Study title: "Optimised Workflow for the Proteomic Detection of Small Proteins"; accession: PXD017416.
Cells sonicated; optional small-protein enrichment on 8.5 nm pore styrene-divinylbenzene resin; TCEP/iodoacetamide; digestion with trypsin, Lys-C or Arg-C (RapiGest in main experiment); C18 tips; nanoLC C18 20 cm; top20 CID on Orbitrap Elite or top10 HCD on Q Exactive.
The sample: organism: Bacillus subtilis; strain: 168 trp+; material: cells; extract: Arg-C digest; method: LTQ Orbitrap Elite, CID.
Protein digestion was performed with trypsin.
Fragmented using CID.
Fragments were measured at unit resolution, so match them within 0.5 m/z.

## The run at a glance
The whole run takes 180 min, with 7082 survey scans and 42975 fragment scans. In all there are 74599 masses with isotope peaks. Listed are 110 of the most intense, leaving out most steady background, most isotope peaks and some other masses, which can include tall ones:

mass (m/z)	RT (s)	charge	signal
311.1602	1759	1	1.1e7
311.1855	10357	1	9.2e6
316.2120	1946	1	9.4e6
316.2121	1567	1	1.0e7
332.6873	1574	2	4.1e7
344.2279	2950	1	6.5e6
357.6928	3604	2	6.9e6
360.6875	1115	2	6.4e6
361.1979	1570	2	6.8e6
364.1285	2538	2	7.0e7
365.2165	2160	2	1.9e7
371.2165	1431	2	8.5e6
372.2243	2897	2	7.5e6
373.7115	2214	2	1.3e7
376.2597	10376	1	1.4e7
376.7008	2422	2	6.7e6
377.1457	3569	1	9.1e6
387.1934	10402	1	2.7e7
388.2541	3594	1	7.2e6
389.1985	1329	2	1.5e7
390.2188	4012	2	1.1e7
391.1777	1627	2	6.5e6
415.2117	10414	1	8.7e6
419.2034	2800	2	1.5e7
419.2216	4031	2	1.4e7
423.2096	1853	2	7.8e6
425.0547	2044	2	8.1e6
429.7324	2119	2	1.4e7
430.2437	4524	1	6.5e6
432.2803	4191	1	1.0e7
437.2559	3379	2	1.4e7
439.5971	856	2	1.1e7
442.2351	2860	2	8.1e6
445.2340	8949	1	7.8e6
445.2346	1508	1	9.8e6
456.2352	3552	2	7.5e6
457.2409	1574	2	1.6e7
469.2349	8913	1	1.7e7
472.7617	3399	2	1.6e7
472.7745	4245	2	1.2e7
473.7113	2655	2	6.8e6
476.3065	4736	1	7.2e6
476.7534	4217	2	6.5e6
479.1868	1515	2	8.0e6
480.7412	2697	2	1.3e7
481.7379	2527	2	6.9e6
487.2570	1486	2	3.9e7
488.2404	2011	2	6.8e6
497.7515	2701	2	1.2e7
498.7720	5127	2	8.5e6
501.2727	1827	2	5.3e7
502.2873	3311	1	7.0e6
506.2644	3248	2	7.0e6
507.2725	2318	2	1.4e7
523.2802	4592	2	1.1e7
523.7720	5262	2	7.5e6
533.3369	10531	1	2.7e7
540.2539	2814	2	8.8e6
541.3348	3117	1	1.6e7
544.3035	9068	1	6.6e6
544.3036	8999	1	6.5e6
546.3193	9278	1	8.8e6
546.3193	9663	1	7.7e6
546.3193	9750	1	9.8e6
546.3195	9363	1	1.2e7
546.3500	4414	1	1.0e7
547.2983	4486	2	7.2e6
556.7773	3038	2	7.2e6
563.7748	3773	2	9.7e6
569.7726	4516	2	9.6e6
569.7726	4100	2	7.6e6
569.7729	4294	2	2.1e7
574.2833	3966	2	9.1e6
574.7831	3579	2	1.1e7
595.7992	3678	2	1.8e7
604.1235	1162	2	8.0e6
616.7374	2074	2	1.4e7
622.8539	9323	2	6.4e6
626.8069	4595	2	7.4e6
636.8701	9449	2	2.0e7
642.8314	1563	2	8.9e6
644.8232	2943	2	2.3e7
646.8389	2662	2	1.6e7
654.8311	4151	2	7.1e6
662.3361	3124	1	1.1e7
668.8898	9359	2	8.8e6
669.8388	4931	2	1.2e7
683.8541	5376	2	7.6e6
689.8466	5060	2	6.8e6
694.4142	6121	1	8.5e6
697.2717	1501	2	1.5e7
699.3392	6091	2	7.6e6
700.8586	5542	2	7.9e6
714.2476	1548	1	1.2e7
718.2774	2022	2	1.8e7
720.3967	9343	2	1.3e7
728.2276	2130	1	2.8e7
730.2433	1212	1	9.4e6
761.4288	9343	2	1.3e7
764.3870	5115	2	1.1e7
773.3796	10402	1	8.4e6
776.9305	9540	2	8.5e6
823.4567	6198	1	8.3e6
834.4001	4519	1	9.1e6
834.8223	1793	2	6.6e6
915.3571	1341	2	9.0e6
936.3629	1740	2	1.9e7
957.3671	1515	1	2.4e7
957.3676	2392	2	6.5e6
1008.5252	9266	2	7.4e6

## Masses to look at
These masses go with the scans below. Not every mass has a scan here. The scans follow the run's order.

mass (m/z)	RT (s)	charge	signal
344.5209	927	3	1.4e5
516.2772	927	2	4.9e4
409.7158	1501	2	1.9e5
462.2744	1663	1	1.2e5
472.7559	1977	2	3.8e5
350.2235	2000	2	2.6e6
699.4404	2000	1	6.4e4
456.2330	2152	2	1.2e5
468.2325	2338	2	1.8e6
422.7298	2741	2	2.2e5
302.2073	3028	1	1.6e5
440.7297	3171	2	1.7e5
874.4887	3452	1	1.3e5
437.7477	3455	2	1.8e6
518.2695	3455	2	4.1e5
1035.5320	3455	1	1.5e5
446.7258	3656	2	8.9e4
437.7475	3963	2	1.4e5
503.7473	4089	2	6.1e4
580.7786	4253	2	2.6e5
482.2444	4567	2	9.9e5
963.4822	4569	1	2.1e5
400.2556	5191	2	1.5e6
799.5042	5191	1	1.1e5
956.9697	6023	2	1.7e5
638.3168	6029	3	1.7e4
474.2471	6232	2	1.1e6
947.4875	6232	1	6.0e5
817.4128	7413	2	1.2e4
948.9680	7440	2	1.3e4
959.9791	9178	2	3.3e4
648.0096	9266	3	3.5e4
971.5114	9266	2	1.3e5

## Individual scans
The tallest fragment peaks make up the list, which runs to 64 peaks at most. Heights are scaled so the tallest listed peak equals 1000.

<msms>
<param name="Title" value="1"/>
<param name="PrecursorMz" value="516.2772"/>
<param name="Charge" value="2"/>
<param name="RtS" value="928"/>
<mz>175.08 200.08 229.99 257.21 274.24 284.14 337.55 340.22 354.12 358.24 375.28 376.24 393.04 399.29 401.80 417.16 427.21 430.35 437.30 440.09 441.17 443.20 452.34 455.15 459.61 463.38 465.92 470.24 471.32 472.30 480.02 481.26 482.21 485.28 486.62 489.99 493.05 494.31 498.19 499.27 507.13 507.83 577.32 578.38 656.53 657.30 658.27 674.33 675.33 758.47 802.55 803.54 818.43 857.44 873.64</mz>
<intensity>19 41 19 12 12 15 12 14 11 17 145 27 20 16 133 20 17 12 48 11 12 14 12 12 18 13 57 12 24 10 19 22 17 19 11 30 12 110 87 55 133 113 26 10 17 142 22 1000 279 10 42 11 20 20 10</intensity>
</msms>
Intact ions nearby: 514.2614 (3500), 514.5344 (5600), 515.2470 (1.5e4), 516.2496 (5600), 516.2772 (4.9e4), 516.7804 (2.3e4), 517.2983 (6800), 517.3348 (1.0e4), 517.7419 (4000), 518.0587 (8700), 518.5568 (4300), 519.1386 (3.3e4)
Likeliest peptide: TGAKPSDTVR [99%]
Labelled peaks: 375.28 (y3) | 376.24 (y3 isotope) | 401.80 (y7^2+) | 465.92 (y9^2+) | 507.13 (p-18^2+) | 577.32 (y5) | 578.38 (y5 isotope) | 657.30 (b7) | 658.27 (b7 isotope) | 674.33 (y6) | 675.33 (y6 isotope) | 802.55 (y7) | 803.54 (y7 isotope) | 857.44 (b9)

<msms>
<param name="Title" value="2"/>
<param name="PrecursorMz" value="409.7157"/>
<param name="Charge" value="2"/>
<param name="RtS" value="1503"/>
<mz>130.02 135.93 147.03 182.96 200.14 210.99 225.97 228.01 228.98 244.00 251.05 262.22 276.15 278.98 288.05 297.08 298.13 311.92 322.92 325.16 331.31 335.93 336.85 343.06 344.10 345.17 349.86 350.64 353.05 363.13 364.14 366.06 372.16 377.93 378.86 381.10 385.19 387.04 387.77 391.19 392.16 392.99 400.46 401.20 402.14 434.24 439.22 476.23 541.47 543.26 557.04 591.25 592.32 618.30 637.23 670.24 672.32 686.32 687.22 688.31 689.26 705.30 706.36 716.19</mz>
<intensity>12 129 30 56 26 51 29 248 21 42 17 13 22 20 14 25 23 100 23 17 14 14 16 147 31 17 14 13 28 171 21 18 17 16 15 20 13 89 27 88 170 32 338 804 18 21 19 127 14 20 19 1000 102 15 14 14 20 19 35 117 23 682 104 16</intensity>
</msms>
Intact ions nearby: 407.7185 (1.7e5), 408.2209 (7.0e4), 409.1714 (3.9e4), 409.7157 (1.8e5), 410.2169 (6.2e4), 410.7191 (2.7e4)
Likeliest peptide: INDLSEK [99%]
Labelled peaks: 147.03 (y1) | 200.14 (a2) | 210.99 (b2-17) | 228.01 (b2) | 276.15 (y2) | 343.06 (b3) | 353.05 (y6^2+) | 363.13 (y3) | 364.14 (y3 isotope) | 401.20 (p-18^2+) | 476.23 (y4) | 591.25 (y5) | 592.32 (y5 isotope) | 687.22 (y6-18) | 688.31 (y6-17) | 689.26 (y6-17 isotope) | 705.30 (y6) | 706.36 (y6 isotope)

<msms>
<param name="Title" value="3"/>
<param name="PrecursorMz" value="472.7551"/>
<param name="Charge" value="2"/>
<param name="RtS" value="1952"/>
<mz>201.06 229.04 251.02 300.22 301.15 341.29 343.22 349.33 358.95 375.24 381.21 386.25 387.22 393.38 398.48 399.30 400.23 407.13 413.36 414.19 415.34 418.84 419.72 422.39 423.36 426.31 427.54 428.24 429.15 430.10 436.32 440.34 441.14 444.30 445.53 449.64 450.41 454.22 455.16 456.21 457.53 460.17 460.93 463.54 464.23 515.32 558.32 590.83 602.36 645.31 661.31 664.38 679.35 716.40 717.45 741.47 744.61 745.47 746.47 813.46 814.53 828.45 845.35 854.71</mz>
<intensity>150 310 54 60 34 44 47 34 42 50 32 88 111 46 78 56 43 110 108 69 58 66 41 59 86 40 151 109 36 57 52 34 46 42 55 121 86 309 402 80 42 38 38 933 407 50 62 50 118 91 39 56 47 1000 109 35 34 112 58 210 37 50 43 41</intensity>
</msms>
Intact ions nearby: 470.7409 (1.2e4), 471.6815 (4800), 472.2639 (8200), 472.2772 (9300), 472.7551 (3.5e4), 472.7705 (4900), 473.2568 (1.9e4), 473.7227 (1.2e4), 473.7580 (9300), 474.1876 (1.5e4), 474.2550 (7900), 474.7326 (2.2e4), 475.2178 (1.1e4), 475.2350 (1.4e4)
Likeliest peptide: VENSKSPAL [99%]
Labelled peaks: 201.06 (a2) | 229.04 (b2) | 300.22 (y3) | 343.22 (b3) | 387.22 (y4) | 423.36 (y8^2+) | 430.10 (b4) | 463.54 (p-18^2+) | 515.32 (y5) | 558.32 (b5) | 602.36 (y6) | 645.31 (b6) | 716.40 (y7) | 717.45 (y7 isotope) | 813.46 (b8) | 814.53 (b8 isotope) | 828.45 (y8-17) | 845.35 (y8)

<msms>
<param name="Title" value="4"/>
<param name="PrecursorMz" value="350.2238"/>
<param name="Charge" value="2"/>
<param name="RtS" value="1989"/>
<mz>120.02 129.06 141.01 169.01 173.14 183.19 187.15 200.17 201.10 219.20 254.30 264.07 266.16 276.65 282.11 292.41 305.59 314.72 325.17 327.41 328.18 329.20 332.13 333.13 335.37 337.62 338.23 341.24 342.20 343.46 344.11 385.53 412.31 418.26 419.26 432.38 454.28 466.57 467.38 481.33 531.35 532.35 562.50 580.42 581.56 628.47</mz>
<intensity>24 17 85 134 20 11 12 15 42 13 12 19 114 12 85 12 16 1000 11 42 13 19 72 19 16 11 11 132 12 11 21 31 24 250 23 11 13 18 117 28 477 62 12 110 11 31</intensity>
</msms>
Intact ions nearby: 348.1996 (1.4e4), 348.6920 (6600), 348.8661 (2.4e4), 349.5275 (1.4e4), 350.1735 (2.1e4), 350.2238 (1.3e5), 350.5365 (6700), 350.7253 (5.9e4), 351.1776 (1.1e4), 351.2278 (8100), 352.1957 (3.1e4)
Likeliest peptide: APIAKVT [98%]
Labelled peaks: 120.02 (y1) | 141.01 (a2) | 169.01 (b2) | 201.10 (y2-18) | 266.16 (y5^2+) | 282.11 (b3) | 314.72 (y6^2+) | 341.24 (p-18^2+) | 418.26 (y4) | 419.26 (y4 isotope) | 481.33 (b5) | 531.35 (y5) | 532.35 (y5 isotope) | 580.42 (b6) | 581.56 (b6 isotope) | 628.47 (y6)

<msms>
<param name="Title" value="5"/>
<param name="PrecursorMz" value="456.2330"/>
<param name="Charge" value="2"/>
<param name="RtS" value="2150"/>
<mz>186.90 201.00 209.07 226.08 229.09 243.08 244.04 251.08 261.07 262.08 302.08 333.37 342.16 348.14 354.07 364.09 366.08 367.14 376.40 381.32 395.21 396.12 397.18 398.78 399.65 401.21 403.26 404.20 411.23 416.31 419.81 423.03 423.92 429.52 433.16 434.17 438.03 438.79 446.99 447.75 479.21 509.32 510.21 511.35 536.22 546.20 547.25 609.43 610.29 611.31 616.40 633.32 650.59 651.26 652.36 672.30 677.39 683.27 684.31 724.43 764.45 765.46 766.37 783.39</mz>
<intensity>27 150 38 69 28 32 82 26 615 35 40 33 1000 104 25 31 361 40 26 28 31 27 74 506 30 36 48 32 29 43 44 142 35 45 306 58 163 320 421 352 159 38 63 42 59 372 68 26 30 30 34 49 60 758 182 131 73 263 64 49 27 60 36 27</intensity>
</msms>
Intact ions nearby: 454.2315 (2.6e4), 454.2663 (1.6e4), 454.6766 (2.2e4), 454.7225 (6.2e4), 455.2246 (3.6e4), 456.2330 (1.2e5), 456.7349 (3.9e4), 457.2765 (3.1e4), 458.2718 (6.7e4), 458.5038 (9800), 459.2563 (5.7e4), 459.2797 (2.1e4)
Likeliest peptide: DIHLGDNK [99%]
Labelled peaks: 201.00 (a2) | 229.09 (b2) | 243.08 (y2-18) | 244.04 (y2-17) | 261.07 (y2) | 342.16 (y6^2+) | 348.14 (b3-18) | 366.08 (b3) | 367.14 (b3 isotope) | 398.78 (y7^2+) | 433.16 (y4) | 434.17 (y4 isotope) | 446.99 (p-18^2+) | 479.21 (b4) | 536.22 (b5) | 546.20 (y5) | 547.25 (y5 isotope) | 633.32 (b6-18) | 651.26 (b6) | 652.36 (b6 isotope) | 683.27 (y6) | 684.31 (y6 isotope)

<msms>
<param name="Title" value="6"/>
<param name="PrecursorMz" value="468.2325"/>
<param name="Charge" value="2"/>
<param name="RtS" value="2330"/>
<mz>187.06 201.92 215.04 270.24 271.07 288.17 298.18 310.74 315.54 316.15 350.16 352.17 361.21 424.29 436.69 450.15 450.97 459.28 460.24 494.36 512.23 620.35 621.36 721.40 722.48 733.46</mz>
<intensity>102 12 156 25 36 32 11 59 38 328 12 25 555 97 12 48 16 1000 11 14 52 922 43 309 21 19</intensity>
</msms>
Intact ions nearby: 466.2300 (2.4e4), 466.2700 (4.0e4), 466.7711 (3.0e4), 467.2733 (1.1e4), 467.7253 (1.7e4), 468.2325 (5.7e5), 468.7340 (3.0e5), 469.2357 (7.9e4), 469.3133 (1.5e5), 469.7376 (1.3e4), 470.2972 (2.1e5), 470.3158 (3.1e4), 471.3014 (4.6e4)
Likeliest peptide: DVTPVPHNG [75%]
Labelled peaks: 187.06 (a2) | 215.04 (b2) | 288.17 (a3) | 298.18 (b3-18) | 310.74 (y6^2+) | 316.15 (b3) | 352.17 (y7-18^2+) | 361.21 (y7^2+) | 424.29 (y4) | 459.28 (p-18^2+) | 512.23 (b5) | 620.35 (y6) | 621.36 (y6 isotope) | 721.40 (y7) | 722.48 (y7 isotope)

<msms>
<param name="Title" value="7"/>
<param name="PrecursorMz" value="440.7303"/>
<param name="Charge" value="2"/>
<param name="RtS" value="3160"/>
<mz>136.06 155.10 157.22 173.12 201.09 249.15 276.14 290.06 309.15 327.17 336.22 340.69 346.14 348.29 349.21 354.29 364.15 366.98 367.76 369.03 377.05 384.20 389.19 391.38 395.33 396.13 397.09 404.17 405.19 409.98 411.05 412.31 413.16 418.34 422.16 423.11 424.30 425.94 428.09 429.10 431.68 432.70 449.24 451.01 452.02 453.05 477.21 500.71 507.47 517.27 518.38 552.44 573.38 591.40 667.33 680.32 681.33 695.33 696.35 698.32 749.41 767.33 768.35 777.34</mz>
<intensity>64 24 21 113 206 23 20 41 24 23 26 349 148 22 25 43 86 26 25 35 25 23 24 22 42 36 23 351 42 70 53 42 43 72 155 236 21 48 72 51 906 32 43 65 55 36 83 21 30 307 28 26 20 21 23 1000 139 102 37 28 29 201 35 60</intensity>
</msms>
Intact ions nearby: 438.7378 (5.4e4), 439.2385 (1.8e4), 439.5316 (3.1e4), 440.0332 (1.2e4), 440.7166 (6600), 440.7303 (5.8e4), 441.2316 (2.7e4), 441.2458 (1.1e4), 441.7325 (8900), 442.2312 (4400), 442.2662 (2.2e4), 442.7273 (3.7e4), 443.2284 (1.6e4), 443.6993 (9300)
Likeliest peptide: LSYLNDR [99%]
Labelled peaks: 136.06 (imm Y) | 173.12 (a2) | 201.09 (b2) | 290.06 (y2) | 336.22 (a3) | 340.69 (y5^2+) | 346.14 (b3-18) | 364.15 (b3) | 404.17 (y3) | 405.19 (y3 isotope) | 431.68 (p-18^2+) | 449.24 (a4) | 477.21 (b4) | 517.27 (y4) | 518.38 (y4 isotope) | 573.38 (b5-18) | 591.40 (b5) | 680.32 (y5) | 681.33 (y5 isotope) | 749.41 (y6-18) | 767.33 (y6) | 768.35 (y6 isotope)

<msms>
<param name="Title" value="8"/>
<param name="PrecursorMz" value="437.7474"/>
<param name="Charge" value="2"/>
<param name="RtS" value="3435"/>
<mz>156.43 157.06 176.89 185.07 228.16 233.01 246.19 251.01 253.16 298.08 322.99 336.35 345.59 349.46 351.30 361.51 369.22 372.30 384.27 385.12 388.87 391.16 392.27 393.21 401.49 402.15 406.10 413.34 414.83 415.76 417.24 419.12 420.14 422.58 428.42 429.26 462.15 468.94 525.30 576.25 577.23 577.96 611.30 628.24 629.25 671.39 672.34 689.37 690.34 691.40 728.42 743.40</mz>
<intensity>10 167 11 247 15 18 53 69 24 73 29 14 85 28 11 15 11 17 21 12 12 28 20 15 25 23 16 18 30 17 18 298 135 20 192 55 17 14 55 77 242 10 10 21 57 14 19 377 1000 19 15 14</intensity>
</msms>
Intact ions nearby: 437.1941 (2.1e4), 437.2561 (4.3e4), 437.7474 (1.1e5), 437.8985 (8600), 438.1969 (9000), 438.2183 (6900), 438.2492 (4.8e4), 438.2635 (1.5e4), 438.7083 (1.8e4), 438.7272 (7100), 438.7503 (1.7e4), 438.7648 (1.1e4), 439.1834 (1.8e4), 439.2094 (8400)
Likeliest peptide: AILN[Deamidated]TDVK [99%]
Labelled peaks: 157.06 (a2) | 185.07 (b2) | 246.19 (y2) | 298.08 (b3) | 345.59 (y6^2+) | 402.15 (y7^2+) | 428.42 (p-18^2+) | 577.23 (y5) | 629.25 (b6) | 690.34 (y6) | 691.40 (y6 isotope)

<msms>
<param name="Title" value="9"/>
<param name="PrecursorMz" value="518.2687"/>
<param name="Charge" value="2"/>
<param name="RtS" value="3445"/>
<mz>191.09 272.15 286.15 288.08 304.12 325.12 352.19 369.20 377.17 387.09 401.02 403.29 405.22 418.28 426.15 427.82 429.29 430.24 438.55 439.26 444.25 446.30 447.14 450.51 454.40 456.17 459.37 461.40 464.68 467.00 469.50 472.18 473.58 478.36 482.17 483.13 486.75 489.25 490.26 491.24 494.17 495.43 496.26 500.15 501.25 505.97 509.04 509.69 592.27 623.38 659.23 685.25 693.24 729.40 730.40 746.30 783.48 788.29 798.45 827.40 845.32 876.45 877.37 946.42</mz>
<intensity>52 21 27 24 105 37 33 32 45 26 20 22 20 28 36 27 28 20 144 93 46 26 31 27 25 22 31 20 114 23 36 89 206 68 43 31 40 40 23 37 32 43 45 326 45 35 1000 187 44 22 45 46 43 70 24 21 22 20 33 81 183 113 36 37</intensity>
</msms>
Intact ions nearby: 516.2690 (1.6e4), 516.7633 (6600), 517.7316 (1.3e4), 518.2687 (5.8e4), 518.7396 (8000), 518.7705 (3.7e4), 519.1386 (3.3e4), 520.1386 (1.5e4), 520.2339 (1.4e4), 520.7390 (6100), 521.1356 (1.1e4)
Likeliest peptide: AASLTNTSVTA [99%]
Labelled peaks: 191.09 (y2) | 272.15 (y3-18) | 325.12 (b4-18) | 377.17 (y4) | 426.15 (b5-18) | 444.25 (b5) | 478.36 (y5) | 509.04 (p-18^2+) | 592.27 (y6) | 659.23 (b7) | 693.24 (y7) | 729.40 (b8-17) | 730.40 (b8-17 isotope) | 746.30 (b8) | 788.29 (y8-18) | 827.40 (b9-18) | 845.32 (b9) | 876.45 (y9-17) | 877.37 (y9-17 isotope)

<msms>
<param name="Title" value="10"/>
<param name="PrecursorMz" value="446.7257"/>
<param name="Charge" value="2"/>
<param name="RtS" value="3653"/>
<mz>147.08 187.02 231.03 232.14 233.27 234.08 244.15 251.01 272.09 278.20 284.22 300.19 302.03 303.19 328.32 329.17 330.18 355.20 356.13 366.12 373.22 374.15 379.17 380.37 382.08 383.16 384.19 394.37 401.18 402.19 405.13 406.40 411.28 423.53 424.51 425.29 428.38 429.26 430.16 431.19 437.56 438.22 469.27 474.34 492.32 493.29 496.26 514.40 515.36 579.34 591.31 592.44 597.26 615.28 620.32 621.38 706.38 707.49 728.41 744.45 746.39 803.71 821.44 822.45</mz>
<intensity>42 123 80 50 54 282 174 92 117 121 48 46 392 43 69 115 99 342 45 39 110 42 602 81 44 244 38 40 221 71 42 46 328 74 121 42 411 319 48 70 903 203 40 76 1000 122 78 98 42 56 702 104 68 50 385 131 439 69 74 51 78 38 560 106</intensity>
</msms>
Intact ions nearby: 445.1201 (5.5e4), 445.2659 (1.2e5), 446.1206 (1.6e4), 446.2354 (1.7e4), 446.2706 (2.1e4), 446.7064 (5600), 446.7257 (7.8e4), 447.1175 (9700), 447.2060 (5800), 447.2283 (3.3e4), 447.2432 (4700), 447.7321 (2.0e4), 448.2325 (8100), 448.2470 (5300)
Likeliest peptide: ADDVLTMK [99%]
Labelled peaks: 147.08 (y1) | 187.02 (b2) | 278.20 (y2) | 284.22 (b3-18) | 302.03 (b3) | 373.22 (a4) | 379.17 (y3) | 380.37 (y3 isotope) | 383.16 (b4-18) | 384.19 (b4-18 isotope) | 401.18 (b4) | 402.19 (b4 isotope) | 411.28 (y7^2+) | 437.56 (p-18^2+) | 474.34 (y4-18) | 492.32 (y4) | 493.29 (y4 isotope) | 496.26 (b5-18) | 591.31 (y5) | 592.44 (y5 isotope) | 597.26 (b6-18) | 615.28 (b6) | 706.38 (y6) | 707.49 (y6 isotope) | 728.41 (b7-18) | 746.39 (b7) | 821.44 (y7) | 822.45 (y7 isotope)

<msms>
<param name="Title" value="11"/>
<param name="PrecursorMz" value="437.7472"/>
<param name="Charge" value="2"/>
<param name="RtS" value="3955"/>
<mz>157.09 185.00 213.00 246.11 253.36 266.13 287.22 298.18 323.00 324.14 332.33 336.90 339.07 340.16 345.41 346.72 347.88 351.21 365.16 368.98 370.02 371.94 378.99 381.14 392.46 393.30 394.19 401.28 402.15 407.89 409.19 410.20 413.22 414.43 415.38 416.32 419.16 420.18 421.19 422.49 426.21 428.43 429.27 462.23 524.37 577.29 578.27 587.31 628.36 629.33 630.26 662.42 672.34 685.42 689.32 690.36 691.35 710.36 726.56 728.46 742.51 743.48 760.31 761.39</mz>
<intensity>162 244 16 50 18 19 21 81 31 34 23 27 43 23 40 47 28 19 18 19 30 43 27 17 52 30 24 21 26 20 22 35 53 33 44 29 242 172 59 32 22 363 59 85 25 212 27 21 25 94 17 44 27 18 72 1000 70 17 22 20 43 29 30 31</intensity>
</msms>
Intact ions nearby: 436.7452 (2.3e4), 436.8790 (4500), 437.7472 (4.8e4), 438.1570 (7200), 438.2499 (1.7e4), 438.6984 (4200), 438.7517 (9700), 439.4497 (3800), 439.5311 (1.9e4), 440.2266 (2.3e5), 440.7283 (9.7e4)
Same precursor as scan 8, but 9 min later. The peaks in common include that scan's b2, b3, b6, y2, y5 and y6.
Likeliest peptide: AILN[Deamidated]TDVK [99%]
Labelled peaks: 157.09 (a2) | 185.00 (b2) | 246.11 (y2) | 298.18 (b3) | 413.22 (b4) | 428.43 (p-18^2+) | 462.23 (y4) | 577.29 (y5) | 578.27 (y5 isotope) | 629.33 (b6) | 630.26 (b6 isotope) | 672.34 (y6-18) | 690.36 (y6) | 691.35 (y6 isotope) | 710.36 (b7-18) | 728.46 (b7)

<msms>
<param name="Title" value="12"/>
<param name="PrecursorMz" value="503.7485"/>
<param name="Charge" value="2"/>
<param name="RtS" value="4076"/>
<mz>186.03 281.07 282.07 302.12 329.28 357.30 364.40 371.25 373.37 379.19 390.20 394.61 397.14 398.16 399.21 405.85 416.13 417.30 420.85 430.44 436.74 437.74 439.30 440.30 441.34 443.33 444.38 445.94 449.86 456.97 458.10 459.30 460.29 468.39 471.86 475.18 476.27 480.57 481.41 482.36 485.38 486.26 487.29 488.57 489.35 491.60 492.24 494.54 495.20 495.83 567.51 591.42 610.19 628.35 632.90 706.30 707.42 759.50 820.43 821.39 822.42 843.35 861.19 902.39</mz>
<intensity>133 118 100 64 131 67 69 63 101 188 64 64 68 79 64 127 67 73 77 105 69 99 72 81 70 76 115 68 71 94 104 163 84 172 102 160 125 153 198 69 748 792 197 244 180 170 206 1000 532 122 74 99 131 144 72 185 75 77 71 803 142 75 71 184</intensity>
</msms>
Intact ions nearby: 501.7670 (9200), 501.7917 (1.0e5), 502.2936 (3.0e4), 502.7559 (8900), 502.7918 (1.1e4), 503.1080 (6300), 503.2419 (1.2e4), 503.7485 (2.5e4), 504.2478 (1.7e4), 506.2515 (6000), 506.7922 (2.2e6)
Relative to scan 10, the neutral mass is about 114.05 Da heavier. Recurring here: that scan's y3, y4, y5, y6 and y7. Shifted by that mass: scan 10's b3 to 416.13 (b4 here).
Likeliest peptide: NADDVLTMK [99%]
Labelled peaks: 186.03 (b2) | 379.19 (y3) | 398.16 (b4-18) | 416.13 (b4) | 492.24 (y4) | 494.54 (p-18^2+) | 591.42 (y5) | 610.19 (b6-18) | 628.35 (b6) | 706.30 (y6) | 707.42 (y6 isotope) | 821.39 (y7) | 822.42 (y7 isotope) | 843.35 (b8-17)

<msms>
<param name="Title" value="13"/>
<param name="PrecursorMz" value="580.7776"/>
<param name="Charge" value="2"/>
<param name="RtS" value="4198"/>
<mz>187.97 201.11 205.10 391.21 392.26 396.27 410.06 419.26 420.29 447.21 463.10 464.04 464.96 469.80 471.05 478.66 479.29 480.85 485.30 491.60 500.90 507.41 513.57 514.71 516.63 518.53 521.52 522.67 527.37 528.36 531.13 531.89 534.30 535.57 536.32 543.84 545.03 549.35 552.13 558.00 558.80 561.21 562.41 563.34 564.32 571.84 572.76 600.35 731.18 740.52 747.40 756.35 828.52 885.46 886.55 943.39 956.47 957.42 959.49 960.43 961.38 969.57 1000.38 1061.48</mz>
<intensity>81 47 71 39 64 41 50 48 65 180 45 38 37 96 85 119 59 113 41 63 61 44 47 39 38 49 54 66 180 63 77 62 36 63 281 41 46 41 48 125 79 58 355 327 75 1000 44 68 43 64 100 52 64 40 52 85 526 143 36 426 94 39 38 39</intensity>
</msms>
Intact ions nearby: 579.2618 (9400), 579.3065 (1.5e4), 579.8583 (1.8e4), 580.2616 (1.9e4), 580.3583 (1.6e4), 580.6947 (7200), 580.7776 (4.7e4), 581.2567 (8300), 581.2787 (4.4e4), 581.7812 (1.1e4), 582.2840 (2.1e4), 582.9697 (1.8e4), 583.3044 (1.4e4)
Likeliest peptide: VTGGVNHYQW [99%]
Labelled peaks: 201.11 (b2) | 205.10 (y1) | 396.27 (b5-18) | 478.66 (b9^2+) | 480.85 (y8^2+) | 571.84 (p-18^2+) | 747.40 (y5) | 943.39 (y8-17) | 956.47 (b9) | 957.42 (b9 isotope) | 960.43 (y8) | 961.38 (y8 isotope) | 1061.48 (y9)

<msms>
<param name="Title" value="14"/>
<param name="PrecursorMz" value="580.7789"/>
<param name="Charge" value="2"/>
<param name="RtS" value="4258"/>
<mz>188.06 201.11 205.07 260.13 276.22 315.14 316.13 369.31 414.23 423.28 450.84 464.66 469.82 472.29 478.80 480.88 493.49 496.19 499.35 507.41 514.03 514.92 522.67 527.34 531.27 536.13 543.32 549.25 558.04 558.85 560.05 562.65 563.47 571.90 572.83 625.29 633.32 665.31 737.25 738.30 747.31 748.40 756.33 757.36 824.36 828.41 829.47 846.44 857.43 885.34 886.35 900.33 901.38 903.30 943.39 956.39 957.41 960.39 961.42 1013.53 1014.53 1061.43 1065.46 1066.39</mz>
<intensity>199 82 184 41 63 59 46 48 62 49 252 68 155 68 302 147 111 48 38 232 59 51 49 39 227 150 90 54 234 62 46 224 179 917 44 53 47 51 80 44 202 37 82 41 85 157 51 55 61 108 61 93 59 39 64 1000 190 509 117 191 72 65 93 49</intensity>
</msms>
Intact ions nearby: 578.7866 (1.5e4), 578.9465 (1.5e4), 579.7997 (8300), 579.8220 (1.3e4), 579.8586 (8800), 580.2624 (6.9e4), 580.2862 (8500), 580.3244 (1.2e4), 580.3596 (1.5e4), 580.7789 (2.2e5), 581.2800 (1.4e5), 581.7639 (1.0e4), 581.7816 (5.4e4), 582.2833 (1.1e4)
The same precursor as scan 13. The peaks in common include that scan's b2, b9, b9^2+, y1, y5, y8, y8^2+ and y9.
Likeliest peptide: VTGGVNHYQW [99%]
Labelled peaks: 188.06 (y1-17) | 201.11 (b2) | 205.07 (y1) | 414.23 (b5) | 478.80 (b9^2+) | 480.88 (y8^2+) | 496.19 (y3) | 531.27 (y9^2+) | 571.90 (p-18^2+) | 633.32 (y4) | 665.31 (b7) | 747.31 (y5) | 748.40 (y5 isotope) | 828.41 (b8) | 829.47 (b8 isotope) | 846.44 (y6) | 885.34 (y7-18) | 903.30 (y7) | 943.39 (y8-17) | 956.39 (b9) | 957.41 (b9 isotope) | 960.39 (y8) | 961.42 (y8 isotope) | 1061.43 (y9)

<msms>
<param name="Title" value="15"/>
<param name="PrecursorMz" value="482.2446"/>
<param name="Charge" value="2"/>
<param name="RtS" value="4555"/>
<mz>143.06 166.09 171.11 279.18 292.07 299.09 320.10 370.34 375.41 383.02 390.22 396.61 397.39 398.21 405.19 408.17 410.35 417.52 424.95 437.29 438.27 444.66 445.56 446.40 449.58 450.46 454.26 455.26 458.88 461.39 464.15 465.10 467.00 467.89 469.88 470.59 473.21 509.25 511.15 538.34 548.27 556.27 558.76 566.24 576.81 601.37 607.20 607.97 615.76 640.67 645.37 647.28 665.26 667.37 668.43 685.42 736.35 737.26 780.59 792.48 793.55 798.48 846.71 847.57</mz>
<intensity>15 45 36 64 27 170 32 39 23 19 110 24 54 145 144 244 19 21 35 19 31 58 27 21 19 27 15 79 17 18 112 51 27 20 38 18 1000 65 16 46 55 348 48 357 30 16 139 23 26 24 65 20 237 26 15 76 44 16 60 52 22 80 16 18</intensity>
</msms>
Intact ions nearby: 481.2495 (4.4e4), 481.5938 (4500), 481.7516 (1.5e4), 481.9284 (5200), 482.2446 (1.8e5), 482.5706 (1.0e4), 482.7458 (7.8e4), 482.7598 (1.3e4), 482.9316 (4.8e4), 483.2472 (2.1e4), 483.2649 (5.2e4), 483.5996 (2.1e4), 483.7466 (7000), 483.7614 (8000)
Likeliest peptide: GIQVGTEIM[Oxidation] [99%]
Labelled peaks: 166.09 (y1) | 171.11 (b2) | 279.18 (y2) | 299.09 (b3) | 390.22 (y3-18) | 398.21 (b4) | 408.17 (y3) | 437.29 (b5-18) | 438.27 (b5-17) | 455.26 (b5) | 473.21 (p-18^2+) | 509.25 (y4) | 538.34 (b6-18) | 548.27 (y5-18) | 556.27 (b6) | 566.24 (y5) | 647.28 (y6-18) | 665.26 (y6) | 667.37 (b7-18) | 685.42 (b7) | 798.48 (b8)

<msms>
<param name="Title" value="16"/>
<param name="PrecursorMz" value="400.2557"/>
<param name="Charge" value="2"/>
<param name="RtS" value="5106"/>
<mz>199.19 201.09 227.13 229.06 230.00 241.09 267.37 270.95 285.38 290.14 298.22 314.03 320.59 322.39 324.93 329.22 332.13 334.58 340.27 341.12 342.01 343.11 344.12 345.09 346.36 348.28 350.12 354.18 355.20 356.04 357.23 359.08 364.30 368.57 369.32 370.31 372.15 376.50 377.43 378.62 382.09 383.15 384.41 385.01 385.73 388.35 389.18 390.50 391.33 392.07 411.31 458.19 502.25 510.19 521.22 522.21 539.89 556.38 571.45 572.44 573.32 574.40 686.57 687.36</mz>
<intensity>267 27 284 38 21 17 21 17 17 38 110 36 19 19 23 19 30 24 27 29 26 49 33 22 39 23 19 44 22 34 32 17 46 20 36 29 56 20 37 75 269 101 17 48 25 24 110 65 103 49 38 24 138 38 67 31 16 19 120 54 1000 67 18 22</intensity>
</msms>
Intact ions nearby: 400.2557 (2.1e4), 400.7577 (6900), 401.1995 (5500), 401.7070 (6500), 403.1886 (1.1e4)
Likeliest peptide: LIALVDR [98%]
Labelled peaks: 199.19 (a2) | 227.13 (b2) | 290.14 (y2) | 298.22 (b3) | 372.15 (y3-17) | 389.18 (y3) | 391.33 (p-18^2+) | 411.31 (b4) | 502.25 (y4) | 573.32 (y5) | 574.40 (y5 isotope)

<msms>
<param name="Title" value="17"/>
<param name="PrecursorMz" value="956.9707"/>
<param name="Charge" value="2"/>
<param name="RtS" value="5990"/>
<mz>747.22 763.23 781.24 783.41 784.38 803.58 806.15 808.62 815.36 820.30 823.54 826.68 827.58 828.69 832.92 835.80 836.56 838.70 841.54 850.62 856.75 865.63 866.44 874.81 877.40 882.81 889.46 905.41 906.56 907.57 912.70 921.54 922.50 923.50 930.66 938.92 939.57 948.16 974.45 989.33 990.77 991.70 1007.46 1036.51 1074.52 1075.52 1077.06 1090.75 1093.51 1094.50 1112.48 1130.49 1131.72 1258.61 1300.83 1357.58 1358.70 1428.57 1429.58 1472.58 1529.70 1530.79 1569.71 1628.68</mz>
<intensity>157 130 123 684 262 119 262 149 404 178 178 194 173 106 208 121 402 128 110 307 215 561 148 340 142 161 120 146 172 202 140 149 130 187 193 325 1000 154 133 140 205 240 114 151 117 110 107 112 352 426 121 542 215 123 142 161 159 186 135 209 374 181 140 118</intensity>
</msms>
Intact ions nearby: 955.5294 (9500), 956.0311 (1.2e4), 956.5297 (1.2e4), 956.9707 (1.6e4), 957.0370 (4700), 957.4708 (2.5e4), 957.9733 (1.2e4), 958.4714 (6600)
Likeliest peptide: NVAVTSTM[Oxidation]GPGVKVDSSTF [99%]
Labelled peaks: 783.41 (y7) | 784.38 (y7 isotope) | 815.36 (y16^2+) | 820.30 (b8) | 850.62 (y17^2+) | 877.40 (b9) | 939.57 (y9) | 948.16 (p-18^2+) | 974.45 (b10) | 1036.51 (y10) | 1093.51 (y11) | 1112.48 (b12-18) | 1130.49 (b12) | 1258.61 (b13) | 1357.58 (b14) | 1358.70 (b14 isotope) | 1428.57 (y14) | 1429.58 (y14 isotope) | 1472.58 (b15) | 1529.70 (y15) | 1530.79 (y15 isotope) | 1628.68 (y16 or b17-18)

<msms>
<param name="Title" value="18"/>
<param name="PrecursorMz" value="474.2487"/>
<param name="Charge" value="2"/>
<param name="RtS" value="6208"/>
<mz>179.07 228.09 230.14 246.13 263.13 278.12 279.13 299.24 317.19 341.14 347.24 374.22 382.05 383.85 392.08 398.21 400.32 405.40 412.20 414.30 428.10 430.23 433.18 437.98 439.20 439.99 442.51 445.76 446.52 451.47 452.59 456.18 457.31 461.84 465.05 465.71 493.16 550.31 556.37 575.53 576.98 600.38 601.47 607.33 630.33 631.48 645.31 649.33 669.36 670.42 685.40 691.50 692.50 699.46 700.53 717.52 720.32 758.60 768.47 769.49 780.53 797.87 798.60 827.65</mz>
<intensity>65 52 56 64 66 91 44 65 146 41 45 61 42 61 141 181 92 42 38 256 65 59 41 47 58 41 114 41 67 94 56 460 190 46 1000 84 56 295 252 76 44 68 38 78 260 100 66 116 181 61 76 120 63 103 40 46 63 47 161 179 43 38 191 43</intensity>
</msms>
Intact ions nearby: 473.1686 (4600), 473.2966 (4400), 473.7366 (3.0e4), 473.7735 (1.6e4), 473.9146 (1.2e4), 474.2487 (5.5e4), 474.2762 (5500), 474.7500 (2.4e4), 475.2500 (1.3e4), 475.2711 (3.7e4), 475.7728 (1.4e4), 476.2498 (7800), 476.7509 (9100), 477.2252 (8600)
Relative to scan 15, this peptide measures about 15.99 Da lighter. The peaks in common include that scan's b3, b4, b6, b7 and b8. Shifted by that mass: that scan's y2 to 263.13, y3 to 392.08, y5 to 550.31, y6 to 649.33.
Likeliest peptide: GIQVGTEIM [99%]
Labelled peaks: 263.13 (y2) | 299.24 (b3) | 374.22 (y3-18) | 392.08 (y3) | 398.21 (b4) | 465.05 (p-18^2+) | 550.31 (y5) | 556.37 (b6) | 649.33 (y6) | 685.40 (b7) | 780.53 (b8-18) | 798.60 (b8)

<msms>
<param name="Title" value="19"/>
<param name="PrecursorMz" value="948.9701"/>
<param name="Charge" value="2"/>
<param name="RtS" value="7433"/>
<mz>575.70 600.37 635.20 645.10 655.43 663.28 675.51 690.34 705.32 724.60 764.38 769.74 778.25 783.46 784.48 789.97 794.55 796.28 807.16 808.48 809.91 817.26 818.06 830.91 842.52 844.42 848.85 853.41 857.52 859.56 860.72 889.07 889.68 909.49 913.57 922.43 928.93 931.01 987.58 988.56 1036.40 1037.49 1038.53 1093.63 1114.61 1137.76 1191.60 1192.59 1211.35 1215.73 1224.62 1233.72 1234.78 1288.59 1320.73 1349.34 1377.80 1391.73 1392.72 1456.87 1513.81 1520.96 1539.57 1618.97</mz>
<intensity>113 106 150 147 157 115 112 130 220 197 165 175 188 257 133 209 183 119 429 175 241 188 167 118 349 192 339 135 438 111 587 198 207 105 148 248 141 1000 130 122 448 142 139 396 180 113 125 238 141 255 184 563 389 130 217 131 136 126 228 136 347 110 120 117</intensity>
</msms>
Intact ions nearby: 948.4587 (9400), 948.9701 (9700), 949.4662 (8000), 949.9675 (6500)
Relative to scan 17, the neutral mass is about 16.00 Da lighter. Recurring here: that scan's y7, y10 and y11. Moved by the same mass, divided by the ion's charge: scan 17's b12 to 1114.61, b15 to 1456.87, y15 to 1513.81, y16^2+ to 807.16, y17^2+ to 842.52.
Likeliest peptide: NVAVTSTMGPGVKVDSSTF [99%]
Labelled peaks: 655.43 (y6 or b7-18) | 783.46 (y7) | 784.48 (y7 isotope) | 807.16 (y16^2+) | 842.52 (y17^2+) | 844.42 (b9-17) | 1036.40 (y10) | 1037.49 (y10 isotope) | 1093.63 (y11) | 1114.61 (b12) | 1224.62 (y12) | 1456.87 (b15) | 1513.81 (y15)

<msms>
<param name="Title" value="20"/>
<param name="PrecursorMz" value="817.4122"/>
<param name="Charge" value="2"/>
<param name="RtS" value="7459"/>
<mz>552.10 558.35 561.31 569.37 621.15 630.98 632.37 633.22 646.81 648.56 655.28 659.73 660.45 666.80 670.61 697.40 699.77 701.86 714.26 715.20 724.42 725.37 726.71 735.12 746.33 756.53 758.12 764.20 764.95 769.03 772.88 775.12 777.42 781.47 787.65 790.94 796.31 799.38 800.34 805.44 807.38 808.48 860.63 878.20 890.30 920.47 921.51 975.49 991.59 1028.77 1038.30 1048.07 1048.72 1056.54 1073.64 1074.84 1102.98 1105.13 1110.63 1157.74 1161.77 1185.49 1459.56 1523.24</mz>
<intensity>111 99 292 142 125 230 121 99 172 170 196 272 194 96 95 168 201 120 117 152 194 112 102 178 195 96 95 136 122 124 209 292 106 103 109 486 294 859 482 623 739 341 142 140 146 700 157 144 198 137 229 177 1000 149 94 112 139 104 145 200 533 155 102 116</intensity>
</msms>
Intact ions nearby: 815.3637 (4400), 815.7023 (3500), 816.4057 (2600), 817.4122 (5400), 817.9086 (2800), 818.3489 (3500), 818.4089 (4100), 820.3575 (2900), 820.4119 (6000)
Likeliest peptide: TNEQLGALFVEEQR [99%]
Labelled peaks: 558.35 (a5) | 561.31 (y4) | 569.37 (b5-17) | 660.45 (y5) | 697.40 (b7-17) | 714.26 (b7) | 807.38 (y6) | 920.47 (y7) | 921.51 (y7 isotope) | 991.59 (y8) | 1048.72 (y9) | 1056.54 (b10-17) | 1073.64 (b10) | 1161.77 (y10)

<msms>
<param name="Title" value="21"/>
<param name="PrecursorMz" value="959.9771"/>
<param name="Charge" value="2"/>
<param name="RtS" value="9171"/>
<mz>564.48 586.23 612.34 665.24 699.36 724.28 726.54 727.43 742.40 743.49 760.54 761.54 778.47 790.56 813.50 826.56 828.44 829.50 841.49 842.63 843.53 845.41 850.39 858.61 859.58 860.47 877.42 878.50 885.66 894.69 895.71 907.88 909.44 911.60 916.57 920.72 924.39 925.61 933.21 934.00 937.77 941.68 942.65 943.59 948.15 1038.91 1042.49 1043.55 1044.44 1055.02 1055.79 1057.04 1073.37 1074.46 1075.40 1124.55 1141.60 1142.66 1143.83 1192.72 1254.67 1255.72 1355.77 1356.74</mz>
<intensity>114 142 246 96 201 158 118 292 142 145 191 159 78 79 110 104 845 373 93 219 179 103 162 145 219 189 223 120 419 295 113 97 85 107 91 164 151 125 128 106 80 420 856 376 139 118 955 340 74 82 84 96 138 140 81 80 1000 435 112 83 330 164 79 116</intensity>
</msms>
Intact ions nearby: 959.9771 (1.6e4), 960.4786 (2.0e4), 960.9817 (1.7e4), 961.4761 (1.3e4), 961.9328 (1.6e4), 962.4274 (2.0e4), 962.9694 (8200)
Likeliest peptide: STFNNTIVTITDTHGNAI [99%]
Labelled peaks: 612.34 (y6) | 665.24 (b6) | 727.43 (y7) | 778.47 (b7) | 828.44 (y8) | 829.50 (y8 isotope) | 877.42 (b8) | 878.50 (b8 isotope) | 916.57 (y17^2+) | 941.68 (y9) | 1042.49 (y10) | 1043.55 (y10 isotope) | 1124.55 (y11-17) | 1141.60 (y11) | 1142.66 (y11 isotope) | 1192.72 (b11) | 1254.67 (y12) | 1255.72 (y12 isotope) | 1355.77 (y13)

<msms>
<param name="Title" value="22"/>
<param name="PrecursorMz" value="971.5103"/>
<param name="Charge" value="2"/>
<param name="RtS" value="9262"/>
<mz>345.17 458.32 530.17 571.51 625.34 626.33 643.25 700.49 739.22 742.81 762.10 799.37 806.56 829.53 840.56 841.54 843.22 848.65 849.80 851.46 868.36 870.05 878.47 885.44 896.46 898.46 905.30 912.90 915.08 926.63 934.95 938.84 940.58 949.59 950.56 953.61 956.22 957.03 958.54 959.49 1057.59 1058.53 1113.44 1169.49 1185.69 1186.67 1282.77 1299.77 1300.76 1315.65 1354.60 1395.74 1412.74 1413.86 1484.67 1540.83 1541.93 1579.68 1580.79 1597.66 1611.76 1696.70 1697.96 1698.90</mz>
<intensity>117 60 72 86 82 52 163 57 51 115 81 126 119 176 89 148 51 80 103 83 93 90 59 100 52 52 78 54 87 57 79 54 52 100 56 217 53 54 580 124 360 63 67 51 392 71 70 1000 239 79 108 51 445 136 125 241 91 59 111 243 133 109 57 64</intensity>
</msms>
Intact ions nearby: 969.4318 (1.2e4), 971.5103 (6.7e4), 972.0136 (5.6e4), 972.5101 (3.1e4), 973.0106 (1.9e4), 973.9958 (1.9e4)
Likeliest peptide: NESAQLNQVEEELIVVK [99%]
Labelled peaks: 345.17 (y3) | 458.32 (y4) | 530.17 (b5) | 571.51 (y5) | 625.34 (b6-18) | 643.25 (b6) | 700.49 (y6) | 739.22 (b7-18) | 762.10 (y13-18^2+) | 806.56 (y14^2+) | 829.53 (y7) | 849.80 (y15^2+) | 868.36 (b8-17) | 885.44 (b8) | 940.58 (y8-18) | 958.54 (y8) | 959.49 (y8 isotope) | 1057.59 (y9) | 1058.53 (y9 isotope) | 1113.44 (b10) | 1185.69 (y10) | 1186.67 (y10 isotope) | 1282.77 (y11-17) | 1299.77 (y11) | 1300.76 (y11 isotope) | 1354.60 (b12-17) | 1395.74 (y12-17) | 1412.74 (y12) | 1413.86 (y12 isotope) | 1484.67 (b13) | 1540.83 (y13) | 1541.93 (y13 isotope) | 1579.68 (b14-18) | 1580.79 (b14-17) | 1597.66 (b14) | 1611.76 (y14) | 1696.70 (b15)

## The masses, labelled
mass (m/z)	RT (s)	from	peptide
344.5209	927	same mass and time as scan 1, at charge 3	TGAKPSDTVR
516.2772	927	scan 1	TGAKPSDTVR
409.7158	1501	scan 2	INDLSEK
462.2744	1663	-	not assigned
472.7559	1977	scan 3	VENSKSPAL
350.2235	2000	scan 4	APIAKVT
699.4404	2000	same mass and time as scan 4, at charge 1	APIAKVT
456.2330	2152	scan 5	DIHLGDNK
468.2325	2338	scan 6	DVTPVPHNG (uncertain)
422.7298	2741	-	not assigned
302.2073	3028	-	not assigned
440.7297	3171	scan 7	LSYLNDR
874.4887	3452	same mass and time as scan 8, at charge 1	AILN[Deamidated]TDVK
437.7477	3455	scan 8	AILN[Deamidated]TDVK
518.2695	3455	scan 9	AASLTNTSVTA
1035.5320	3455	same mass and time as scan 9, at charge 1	AASLTNTSVTA
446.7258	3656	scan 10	ADDVLTMK
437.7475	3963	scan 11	AILN[Deamidated]TDVK
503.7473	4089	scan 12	NADDVLTMK
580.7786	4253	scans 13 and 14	VTGGVNHYQW
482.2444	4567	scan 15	GIQVGTEIM[Oxidation]
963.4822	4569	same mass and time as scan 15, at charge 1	GIQVGTEIM[Oxidation]
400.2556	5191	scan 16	LIALVDR
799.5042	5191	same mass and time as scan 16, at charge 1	LIALVDR
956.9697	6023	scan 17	NVAVTSTM[Oxidation]GPGVKVDSSTF
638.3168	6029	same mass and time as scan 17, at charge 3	NVAVTSTM[Oxidation]GPGVKVDSSTF
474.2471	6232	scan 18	GIQVGTEIM
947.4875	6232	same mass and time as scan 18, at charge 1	GIQVGTEIM
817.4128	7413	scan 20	TNEQLGALFVEEQR
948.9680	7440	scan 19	NVAVTSTMGPGVKVDSSTF
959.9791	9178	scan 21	STFNNTIVTITDTHGNAI
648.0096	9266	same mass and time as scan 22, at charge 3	NESAQLNQVEEELIVVK
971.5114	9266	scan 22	NESAQLNQVEEELIVVK